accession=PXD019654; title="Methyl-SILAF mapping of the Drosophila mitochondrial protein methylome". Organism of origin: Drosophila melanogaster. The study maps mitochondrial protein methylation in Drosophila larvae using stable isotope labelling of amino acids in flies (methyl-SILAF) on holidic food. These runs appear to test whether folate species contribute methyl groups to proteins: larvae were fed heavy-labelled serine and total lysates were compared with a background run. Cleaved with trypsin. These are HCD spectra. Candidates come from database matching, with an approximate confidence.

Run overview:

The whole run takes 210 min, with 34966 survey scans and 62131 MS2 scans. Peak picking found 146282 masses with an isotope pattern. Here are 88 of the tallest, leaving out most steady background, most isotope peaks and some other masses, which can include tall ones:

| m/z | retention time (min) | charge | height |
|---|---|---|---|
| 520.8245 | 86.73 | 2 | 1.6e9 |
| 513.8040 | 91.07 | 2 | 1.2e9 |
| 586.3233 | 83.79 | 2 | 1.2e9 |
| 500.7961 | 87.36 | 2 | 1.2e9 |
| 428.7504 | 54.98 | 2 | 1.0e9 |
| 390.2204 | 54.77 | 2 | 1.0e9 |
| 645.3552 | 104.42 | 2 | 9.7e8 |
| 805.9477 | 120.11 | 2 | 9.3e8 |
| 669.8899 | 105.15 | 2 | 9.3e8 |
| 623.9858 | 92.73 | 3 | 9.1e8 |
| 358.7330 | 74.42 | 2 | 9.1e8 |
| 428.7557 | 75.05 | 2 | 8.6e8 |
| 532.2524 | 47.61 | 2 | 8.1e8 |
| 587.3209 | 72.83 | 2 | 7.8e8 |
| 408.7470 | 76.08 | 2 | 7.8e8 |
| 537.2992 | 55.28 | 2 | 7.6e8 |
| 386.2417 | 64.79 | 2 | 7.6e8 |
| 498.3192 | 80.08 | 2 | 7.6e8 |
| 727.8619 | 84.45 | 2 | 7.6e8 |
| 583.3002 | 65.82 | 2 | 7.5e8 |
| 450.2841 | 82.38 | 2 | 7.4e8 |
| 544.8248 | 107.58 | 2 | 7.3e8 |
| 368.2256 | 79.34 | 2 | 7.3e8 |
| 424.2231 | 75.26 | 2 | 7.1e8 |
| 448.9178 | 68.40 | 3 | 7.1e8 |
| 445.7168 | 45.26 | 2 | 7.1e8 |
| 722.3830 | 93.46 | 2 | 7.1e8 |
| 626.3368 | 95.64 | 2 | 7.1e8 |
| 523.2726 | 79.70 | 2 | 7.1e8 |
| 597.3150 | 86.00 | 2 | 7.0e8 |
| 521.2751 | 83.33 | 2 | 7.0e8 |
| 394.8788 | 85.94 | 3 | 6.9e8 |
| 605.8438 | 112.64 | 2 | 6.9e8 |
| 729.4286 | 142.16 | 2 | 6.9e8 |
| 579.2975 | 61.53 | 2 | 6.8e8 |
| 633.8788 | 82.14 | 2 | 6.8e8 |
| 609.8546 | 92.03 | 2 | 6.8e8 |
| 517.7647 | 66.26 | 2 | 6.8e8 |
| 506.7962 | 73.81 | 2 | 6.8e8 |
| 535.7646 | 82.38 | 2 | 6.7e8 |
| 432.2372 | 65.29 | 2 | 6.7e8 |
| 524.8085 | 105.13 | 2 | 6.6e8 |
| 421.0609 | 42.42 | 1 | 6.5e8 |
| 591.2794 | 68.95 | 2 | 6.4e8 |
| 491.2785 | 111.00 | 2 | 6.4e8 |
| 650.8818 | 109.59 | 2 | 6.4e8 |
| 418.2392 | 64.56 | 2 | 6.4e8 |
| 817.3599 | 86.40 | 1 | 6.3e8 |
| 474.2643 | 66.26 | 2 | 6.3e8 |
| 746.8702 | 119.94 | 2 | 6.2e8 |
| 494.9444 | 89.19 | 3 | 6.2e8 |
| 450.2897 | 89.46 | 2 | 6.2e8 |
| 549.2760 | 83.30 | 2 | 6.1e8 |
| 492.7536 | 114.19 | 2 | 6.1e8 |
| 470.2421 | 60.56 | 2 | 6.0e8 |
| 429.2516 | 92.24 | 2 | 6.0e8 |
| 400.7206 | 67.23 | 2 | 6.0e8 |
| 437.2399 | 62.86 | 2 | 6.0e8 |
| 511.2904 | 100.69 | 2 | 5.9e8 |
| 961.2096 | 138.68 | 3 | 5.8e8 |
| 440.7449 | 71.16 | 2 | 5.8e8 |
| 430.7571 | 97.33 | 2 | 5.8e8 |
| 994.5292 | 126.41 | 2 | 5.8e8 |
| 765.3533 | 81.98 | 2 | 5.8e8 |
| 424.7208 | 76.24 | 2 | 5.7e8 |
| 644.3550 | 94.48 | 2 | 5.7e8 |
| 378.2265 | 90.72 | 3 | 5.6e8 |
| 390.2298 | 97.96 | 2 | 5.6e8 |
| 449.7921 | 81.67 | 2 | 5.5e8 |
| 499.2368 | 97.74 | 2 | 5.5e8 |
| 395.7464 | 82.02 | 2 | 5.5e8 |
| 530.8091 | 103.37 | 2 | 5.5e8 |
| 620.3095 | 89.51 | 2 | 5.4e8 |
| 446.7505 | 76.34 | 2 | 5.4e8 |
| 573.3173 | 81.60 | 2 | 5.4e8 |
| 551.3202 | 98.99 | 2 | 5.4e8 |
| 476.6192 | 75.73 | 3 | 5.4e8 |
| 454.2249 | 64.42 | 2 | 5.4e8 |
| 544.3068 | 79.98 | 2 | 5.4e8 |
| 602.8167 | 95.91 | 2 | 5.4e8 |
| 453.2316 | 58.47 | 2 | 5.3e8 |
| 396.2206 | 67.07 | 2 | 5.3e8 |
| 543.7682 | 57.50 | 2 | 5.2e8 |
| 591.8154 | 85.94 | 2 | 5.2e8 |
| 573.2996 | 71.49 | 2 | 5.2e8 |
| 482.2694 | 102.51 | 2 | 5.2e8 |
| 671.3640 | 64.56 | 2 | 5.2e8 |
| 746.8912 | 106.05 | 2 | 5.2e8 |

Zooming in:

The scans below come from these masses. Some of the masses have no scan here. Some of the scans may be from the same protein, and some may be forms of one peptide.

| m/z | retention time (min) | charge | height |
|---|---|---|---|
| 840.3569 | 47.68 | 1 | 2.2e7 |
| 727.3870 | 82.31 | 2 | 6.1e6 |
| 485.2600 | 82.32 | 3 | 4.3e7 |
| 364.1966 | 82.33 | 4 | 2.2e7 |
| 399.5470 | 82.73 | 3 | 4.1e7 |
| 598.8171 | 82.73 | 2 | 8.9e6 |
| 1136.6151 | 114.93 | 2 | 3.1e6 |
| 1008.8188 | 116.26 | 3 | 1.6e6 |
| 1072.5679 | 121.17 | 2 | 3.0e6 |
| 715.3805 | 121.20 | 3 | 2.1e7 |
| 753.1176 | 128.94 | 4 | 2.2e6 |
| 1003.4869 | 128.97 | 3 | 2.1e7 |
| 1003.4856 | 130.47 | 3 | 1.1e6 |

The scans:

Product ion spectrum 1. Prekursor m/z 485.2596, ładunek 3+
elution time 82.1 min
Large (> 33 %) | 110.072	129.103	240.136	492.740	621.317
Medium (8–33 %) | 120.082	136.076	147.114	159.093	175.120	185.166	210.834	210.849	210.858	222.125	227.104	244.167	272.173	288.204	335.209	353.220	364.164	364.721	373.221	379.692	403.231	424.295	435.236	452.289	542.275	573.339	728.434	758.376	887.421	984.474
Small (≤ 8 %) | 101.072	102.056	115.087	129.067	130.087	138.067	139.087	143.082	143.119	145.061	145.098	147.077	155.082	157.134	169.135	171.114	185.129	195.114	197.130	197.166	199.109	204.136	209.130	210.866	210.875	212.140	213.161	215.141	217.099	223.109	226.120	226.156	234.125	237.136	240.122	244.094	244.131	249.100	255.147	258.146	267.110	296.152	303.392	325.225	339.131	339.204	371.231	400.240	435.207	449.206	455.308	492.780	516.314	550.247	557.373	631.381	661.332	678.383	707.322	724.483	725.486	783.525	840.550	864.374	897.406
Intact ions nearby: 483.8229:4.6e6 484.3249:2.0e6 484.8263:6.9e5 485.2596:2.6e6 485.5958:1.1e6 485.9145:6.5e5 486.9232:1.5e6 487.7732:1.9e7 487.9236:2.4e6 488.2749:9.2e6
Best candidate: EKLVPEHWYPR
Estimated probability: 99%
Assignments: 102.056 a1; 110.072 immonium H; 136.076 immonium Y; 159.093 immonium W; 169.135 internal VP-CO; 175.120 y1; 185.166 internal LV-CO; 197.130 internal VP; 199.109 internal PE-CO; 213.161 internal LV; 227.104 internal PE; 240.136 b2-H2O; 249.100 internal EH-H2O; 255.147 y2-NH3; 258.146 b2; 267.110 internal EH; 272.173 y2; 353.220 b3-H2O; 364.164 internal PEH; 371.231 b3; 379.692 y5++; 435.207 y6-H2O++; 435.236 y3; 452.289 b4-H2O; 492.740 y7++; 542.275 y8++; 550.247 internal PEHW; 621.317 y4; 678.383 b6-H2O; 758.376 y5; 887.421 y6; 984.474 y7

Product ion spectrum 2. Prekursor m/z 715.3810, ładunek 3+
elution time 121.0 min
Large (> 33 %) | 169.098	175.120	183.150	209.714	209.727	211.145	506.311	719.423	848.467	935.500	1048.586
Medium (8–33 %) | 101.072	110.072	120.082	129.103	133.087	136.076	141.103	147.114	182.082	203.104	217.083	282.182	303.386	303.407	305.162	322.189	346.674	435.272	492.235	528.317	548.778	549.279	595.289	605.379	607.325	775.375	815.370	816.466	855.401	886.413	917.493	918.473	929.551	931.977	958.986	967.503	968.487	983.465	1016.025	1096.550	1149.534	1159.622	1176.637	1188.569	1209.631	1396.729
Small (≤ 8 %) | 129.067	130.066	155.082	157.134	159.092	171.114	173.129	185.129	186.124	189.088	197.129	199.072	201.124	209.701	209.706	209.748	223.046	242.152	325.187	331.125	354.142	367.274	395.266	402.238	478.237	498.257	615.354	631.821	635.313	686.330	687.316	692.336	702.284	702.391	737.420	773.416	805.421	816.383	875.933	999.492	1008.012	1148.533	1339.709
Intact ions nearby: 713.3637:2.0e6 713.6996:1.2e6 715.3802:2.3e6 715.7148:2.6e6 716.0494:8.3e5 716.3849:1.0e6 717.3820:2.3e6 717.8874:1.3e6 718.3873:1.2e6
Best candidate: LPAITDHGYQLSENVAIFR
Estimated probability: 99%
Assignments: 101.072 immonium Q; 110.072 immonium H; 120.082 immonium F; 136.076 immonium Y; 141.103 internal PA-CO; 157.134 internal AI-CO; 169.098 internal PA; 171.114 internal VA; 173.129 internal LS-CO; 175.120 y1; 183.150 a2; 185.129 internal AI; 189.088 internal TD-CO; 199.072 internal TD-H2O; 201.124 internal LS; 211.145 b2; 217.083 internal TD; 242.152 internal QL; 282.182 b3; 305.162 y2-NH3; 322.189 y2; 331.125 internal SEN; 354.142 internal TDH; 367.274 a4; 395.266 b4; 435.272 y3; 498.257 internal PAITD; 506.311 y4; 548.778 b10++; 549.279 b10++ isotope; 605.379 y5; 702.391 y6-NH3; 719.423 y6; 805.421 b8; 848.467 y7; 917.493 y8-H2O; 918.473 y8-NH3; 931.977 y16++; 935.500 y8; 958.986 y17-NH3++; 967.503 y17++; 968.487 b9; 1016.025 y18++; 1048.586 y9; 1096.550 b10; 1159.622 y10-NH3; 1176.637 y10; 1209.631 b11; 1339.709 y11; 1396.729 y12

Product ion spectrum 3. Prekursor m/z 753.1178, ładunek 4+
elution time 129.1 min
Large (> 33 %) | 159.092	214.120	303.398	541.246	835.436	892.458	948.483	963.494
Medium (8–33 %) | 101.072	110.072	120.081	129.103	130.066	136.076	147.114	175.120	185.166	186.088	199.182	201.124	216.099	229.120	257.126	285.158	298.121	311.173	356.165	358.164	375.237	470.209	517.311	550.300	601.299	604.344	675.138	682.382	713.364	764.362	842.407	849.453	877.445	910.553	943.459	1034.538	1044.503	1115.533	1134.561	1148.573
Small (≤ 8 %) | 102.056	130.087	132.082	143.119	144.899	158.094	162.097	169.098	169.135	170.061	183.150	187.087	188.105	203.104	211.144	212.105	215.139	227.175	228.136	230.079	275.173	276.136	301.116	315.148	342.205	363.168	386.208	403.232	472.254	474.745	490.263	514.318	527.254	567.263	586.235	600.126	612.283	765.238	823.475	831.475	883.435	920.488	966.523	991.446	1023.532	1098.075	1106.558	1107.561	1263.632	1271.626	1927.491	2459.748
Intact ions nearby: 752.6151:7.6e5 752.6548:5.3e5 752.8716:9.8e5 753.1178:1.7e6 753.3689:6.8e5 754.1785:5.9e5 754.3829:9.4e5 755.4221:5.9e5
Best candidate: SRIDEYLAWQQTNMGVATTEYFQQK via the M+2 peak
Estimated probability: 95%
Assignments: 101.072 immonium Q; 102.056 immonium E; 120.081 immonium F; 129.103 y1-H2O; 130.087 y1-NH3; 136.076 immonium Y; 147.114 y1; 159.092 immonium W; 228.136 internal GVA; 275.173 y2; 358.164 internal IDE; 386.208 y3-NH3; 403.232 y3; 472.254 b4; 474.745 b8++; 550.300 y4; 601.299 b5; 713.364 y5; 764.362 b6; 842.407 y6; 849.453 a7; 877.445 b7; 920.488 a8; 943.459 y7; 948.483 b8; 1044.503 y8; 1115.533 y9; 1134.561 b9; 1271.626 y11

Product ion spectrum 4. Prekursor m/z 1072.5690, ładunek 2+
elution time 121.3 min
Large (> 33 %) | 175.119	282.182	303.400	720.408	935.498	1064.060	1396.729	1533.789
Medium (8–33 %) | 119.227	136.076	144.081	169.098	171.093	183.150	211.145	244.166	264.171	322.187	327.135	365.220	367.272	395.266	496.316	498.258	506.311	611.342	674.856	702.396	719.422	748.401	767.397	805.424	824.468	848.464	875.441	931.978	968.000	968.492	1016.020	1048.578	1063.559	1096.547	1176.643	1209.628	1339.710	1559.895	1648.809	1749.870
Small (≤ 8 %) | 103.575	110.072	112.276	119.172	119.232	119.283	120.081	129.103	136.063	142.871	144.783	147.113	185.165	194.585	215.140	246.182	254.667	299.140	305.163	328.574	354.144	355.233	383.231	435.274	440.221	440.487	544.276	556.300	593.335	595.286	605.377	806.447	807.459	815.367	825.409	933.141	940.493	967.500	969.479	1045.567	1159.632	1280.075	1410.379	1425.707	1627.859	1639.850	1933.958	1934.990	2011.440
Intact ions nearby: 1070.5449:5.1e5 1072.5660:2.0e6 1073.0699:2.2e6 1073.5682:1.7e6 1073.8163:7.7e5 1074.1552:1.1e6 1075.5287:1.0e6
The same neutral mass as scan 2, at another charge and at about the same time. The peaks in common include that scan's y8, y9, y10, y11, y12, y16++, y17++ and y18++.
Best candidate: LPAITDHGYQLSENVAIFR
Estimated probability: 99%
Assignments: 110.072 immonium H; 120.081 immonium F; 136.076 immonium Y; 169.098 internal PA; 175.119 y1; 183.150 a2; 211.145 b2; 215.140 internal IT; 264.171 b3-H2O; 282.182 b3; 305.163 y2-NH3; 322.187 y2; 354.144 internal TDH; 367.272 a4; 383.231 internal PAIT; 395.266 b4; 435.274 y3; 496.316 b5; 498.258 internal PAITD; 506.311 y4; 593.335 b6-H2O; 605.377 y5; 611.342 b6; 702.396 y6-NH3; 719.422 y6; 720.408 a7; 748.401 b7; 767.397 y13++; 805.424 b8; 848.464 y7; 875.441 y15++; 931.978 y16++; 935.498 y8; 940.493 a9; 967.500 y17++; 968.000 y17++ isotope; 968.492 b9; 1016.020 y18++; 1048.578 y9; 1063.559 parent-H2O++; 1064.060 parent-NH3++; 1096.547 b10; 1176.643 y10; 1209.628 b11; 1339.710 y11; 1396.729 y12; 1425.707 b13; 1533.789 y13; 1648.809 y14; 1749.870 y15

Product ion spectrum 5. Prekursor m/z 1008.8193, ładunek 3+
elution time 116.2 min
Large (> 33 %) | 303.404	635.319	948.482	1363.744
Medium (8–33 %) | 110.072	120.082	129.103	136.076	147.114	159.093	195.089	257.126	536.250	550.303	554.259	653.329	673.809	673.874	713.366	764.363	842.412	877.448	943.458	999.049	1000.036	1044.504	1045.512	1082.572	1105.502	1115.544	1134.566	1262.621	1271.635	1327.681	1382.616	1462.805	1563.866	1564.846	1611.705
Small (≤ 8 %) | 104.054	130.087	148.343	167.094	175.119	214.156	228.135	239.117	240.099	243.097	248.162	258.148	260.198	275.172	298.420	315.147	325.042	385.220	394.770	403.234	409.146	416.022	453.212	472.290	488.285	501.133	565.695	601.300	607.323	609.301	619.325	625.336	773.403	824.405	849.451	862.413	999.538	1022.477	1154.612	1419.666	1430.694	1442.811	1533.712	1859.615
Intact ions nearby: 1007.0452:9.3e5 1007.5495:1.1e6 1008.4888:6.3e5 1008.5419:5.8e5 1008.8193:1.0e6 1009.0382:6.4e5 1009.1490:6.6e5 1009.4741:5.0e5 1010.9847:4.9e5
Best candidate: SRIDEYLAWQQTNM(+15.99)GVATTEYFQQK via the M+1 peak
Estimated probability: 95%
Assignments: 104.054 immonium M; 120.082 immonium F; 129.103 y1-H2O; 130.087 y1-NH3; 136.076 immonium Y; 147.114 y1; 159.093 immonium W; 228.135 internal GVA; 258.148 y2-NH3; 275.172 y2; 385.220 y3-H2O; 403.234 y3; 550.303 y4; 601.300 b5; 713.366 y5; 764.363 b6; 824.405 y6-H2O; 842.412 y6; 849.451 a7; 877.448 b7; 943.458 y7; 948.482 b8; 1044.504 y8; 1045.512 y8 isotope; 1115.544 y9; 1134.566 b9; 1262.621 b10; 1271.635 y11

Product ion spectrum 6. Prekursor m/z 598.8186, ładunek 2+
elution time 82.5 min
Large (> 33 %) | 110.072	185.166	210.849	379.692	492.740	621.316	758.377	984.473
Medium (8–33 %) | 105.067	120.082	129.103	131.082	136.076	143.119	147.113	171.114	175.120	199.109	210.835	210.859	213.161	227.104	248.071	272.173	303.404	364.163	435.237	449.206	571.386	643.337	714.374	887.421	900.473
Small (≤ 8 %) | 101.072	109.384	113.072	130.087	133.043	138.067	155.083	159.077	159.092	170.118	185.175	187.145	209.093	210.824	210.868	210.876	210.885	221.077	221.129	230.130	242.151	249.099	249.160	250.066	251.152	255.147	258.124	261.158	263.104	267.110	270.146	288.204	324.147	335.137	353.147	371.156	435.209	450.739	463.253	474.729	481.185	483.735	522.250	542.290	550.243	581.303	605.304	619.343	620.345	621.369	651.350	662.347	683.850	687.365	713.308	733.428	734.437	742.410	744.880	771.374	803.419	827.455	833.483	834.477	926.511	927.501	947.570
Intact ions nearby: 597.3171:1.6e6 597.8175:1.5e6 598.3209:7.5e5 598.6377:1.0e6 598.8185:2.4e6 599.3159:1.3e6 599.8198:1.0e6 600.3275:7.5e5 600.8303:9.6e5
Compared with scan 1, the neutral mass is about 257.13 Da lighter. Recurring here: scan 1's y2, y3, y4, y5, y5++, y6, y7 and y7++.
Best candidate: LVPEHWYPR
Estimated probability: 99%
Assignments: 110.072 immonium H; 136.076 immonium Y; 159.092 immonium W; 175.120 y1; 185.166 a2; 199.109 internal PE-CO; 209.093 internal PE-H2O; 213.161 b2; 227.104 internal PE; 249.099 internal EH-H2O; 255.147 y2-NH3; 267.110 internal EH; 272.173 y2; 324.147 internal HW; 364.163 internal PEH; 379.692 y5++; 435.209 y6-H2O++; 435.237 y3; 483.735 y7-H2O++; 492.740 y7++; 550.243 internal PEHW; 621.316 y4; 713.308 internal PEHWY; 758.377 y5; 887.421 y6; 984.473 y7

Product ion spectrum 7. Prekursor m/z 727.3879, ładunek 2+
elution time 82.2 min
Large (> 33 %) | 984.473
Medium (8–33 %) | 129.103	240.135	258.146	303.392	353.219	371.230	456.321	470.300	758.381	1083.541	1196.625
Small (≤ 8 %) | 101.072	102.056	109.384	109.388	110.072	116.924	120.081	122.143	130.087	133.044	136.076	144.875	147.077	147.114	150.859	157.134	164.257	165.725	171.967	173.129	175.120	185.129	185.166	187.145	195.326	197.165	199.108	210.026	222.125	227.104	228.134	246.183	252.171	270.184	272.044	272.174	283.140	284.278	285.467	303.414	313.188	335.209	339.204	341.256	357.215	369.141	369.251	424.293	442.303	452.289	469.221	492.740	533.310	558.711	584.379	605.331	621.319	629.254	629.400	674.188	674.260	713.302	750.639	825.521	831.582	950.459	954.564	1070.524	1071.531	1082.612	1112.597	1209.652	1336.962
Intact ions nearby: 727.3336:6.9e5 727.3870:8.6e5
The same neutral mass as scan 1, at another charge and at about the same time. Recurring here: that scan's b2, b3, y1, y2, y4, y5, y7 and y7++.
Best candidate: EKLVPEHWYPR
Estimated probability: 99%
Assignments: 102.056 a1; 110.072 immonium H; 136.076 immonium Y; 175.120 y1; 199.108 internal PE-CO; 227.104 internal PE; 240.135 b2-H2O; 258.146 b2; 272.174 y2; 341.256 internal KLV; 353.219 b3-H2O; 371.230 b3; 442.303 a4; 452.289 b4-H2O; 470.300 b4; 492.740 y7++; 621.319 y4; 758.381 y5; 984.473 y7; 1083.541 y8; 1196.625 y9

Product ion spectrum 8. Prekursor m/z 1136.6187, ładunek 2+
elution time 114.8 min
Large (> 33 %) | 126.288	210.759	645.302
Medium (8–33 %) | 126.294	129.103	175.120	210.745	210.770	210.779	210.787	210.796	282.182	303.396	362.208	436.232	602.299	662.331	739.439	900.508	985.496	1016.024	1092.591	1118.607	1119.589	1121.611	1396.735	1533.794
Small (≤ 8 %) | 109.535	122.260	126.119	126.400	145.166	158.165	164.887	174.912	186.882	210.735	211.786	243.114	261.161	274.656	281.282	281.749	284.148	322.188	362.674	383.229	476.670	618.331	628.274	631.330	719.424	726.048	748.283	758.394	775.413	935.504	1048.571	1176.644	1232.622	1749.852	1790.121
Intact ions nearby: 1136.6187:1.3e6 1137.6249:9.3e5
Relative to scan 4, this peptide measures about 128.10 Da heavier. The peaks in common include scan 4's y6, y8, y9, y10, y12, y13, y15 and y18++. Moved by the same mass: that scan's b6 to 739.439 (b7 here).
Best candidate: KLPAITDHGYQLSENVAIFR
Estimated probability: 99%
Assignments: 175.120 y1; 322.188 y2; 719.424 y6; 739.439 b7; 758.394 y13-H2O++; 935.504 y8; 1016.024 y18++; 1048.571 y9; 1176.644 y10; 1396.735 y12; 1533.794 y13; 1749.852 y15

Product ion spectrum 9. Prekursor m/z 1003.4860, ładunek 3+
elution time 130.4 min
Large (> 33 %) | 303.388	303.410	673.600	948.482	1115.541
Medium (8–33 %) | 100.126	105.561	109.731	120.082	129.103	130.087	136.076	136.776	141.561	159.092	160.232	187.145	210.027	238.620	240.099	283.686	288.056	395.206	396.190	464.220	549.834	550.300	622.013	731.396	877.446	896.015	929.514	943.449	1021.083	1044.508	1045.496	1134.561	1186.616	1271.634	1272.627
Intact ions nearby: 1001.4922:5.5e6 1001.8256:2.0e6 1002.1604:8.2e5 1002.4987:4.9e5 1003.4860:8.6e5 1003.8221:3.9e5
Best candidate: SRIDEYLAWQQTNMGVATTEYFQQK via the M+1 peak
Estimated probability: 85%
Assignments: 120.082 immonium F; 129.103 y1-H2O; 130.087 y1-NH3; 136.076 immonium Y; 159.092 immonium W; 550.300 y4; 877.446 b7; 943.449 y7; 948.482 b8; 1044.508 y8; 1115.541 y9; 1134.561 b9; 1271.634 y11; 1272.627 y11 isotope

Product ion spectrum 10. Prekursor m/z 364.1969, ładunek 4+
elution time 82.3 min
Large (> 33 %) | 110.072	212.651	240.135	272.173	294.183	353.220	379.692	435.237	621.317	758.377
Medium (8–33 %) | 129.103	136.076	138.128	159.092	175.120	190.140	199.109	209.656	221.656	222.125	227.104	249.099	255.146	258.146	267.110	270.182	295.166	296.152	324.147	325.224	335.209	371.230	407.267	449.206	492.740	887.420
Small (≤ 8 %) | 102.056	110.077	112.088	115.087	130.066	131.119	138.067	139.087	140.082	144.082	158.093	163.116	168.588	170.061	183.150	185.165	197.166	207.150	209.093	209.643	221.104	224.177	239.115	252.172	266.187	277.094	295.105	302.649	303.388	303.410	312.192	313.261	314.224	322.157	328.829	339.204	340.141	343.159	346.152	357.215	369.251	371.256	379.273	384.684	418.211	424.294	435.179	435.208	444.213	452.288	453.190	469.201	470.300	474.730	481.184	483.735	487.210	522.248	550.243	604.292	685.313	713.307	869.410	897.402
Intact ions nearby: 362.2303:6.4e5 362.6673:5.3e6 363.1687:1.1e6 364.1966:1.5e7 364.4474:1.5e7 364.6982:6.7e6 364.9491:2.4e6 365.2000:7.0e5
Same neutral mass as scan 1, at another charge and at about the same time. The peaks in common include that scan's y1, y2, y3, y4, y5, y5++, y6 and y7++.
Best candidate: EKLVPEHWYPR
Estimated probability: 99%
Assignments: 102.056 a1; 110.072 immonium H; 112.088 immonium R-NH3; 136.076 immonium Y; 158.093 y1-NH3; 159.092 immonium W; 175.120 y1; 199.109 internal PE-CO; 209.093 internal PE-H2O; 227.104 internal PE; 239.115 internal EH-CO; 240.135 b2-H2O; 249.099 internal EH-H2O; 255.146 y2-NH3; 258.146 b2; 267.110 internal EH; 272.173 y2; 296.152 internal HW-CO; 302.649 y4-NH3++; 324.147 internal HW; 328.829 y7+++; 353.220 b3-H2O; 371.230 b3; 379.692 y5++; 418.211 y3-NH3; 435.179 internal EHW-H2O; 435.208 y6-H2O++; 435.237 y3; 444.213 y6++; 452.288 b4-H2O; 453.190 internal EHW; 470.300 b4; 483.735 y7-H2O++; 487.210 internal HWY; 492.740 y7++; 550.243 internal PEHW; 604.292 y4-NH3; 621.317 y4; 713.307 internal PEHWY; 758.377 y5; 869.410 y6-H2O; 887.420 y6

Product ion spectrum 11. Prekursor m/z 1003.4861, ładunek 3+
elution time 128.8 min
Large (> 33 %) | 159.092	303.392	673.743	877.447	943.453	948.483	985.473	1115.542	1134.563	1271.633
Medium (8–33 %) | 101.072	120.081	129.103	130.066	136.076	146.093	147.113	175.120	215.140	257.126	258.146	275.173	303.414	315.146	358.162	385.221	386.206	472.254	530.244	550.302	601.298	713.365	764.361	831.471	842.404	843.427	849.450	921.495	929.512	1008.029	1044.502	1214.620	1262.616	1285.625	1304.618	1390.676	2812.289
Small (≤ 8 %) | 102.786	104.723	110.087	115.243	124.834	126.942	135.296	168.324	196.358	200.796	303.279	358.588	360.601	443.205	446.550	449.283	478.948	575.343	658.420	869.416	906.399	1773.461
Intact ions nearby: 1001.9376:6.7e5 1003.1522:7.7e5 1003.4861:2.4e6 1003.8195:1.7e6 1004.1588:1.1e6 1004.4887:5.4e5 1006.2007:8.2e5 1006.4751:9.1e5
Best candidate: SRIDEYLAWQQTNMGVATTEYFQQK via the M+1 peak
Estimated probability: 95%
Other possibilities: SRIDEYLAWQQTN(+0.98)MGVATTEYFQQK, probability 5%
Assignments under the best match: 101.072 immonium Q; 120.081 immonium F; 129.103 y1-H2O; 136.076 immonium Y; 147.113 y1; 159.092 immonium W; 257.126 internal QQ; 258.146 y2-NH3; 275.173 y2; 315.146 internal WQ; 358.162 internal IDE; 385.221 y3-H2O; 386.206 y3-NH3; 443.205 internal WQQ; 472.254 b4; 550.302 y4; 601.298 b5; 713.365 y5; 764.361 b6; 842.404 y6; 849.450 a7; 877.447 b7; 943.453 y7; 948.483 b8; 1044.502 y8; 1115.542 y9; 1134.563 b9; 1214.620 y10; 1262.616 b10; 1271.633 y11; 1390.676 b11

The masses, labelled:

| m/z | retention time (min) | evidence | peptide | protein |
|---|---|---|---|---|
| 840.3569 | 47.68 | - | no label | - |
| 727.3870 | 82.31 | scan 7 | EKLVPEHWYPR | GstT4 |
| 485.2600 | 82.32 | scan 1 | EKLVPEHWYPR | GstT4 |
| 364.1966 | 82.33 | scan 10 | EKLVPEHWYPR | GstT4 |
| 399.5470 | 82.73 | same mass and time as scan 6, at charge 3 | LVPEHWYPR | GstT4 |
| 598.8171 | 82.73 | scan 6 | LVPEHWYPR | GstT4 |
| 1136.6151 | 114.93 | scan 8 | KLPAITDHGYQLSENVAIFR | GstT4 |
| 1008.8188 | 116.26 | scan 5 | SRIDEYLAWQQTNM(+15.99)GVATTEYFQQK via the M+1 peak | GstT4 |
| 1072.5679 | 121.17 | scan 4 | LPAITDHGYQLSENVAIFR | GstT4 |
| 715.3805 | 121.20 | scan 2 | LPAITDHGYQLSENVAIFR | GstT4 |
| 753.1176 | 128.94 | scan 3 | SRIDEYLAWQQTNMGVATTEYFQQK via the M+2 peak | GstT4 |
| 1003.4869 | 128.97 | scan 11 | SRIDEYLAWQQTNMGVATTEYFQQK via the M+1 peak | GstT4 |
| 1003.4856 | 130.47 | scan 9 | SRIDEYLAWQQTNMGVATTEYFQQK via the M+1 peak | GstT4 |

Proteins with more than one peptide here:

- Scans 1, 2, 3, 4, 5, 6, 7, 8, 9, 10 and 11: 5 peptides of GH16740p (GstT4, Q8MRM0). These scans cover residues 56-75, 80-90 and 96-120 of its 237 residues.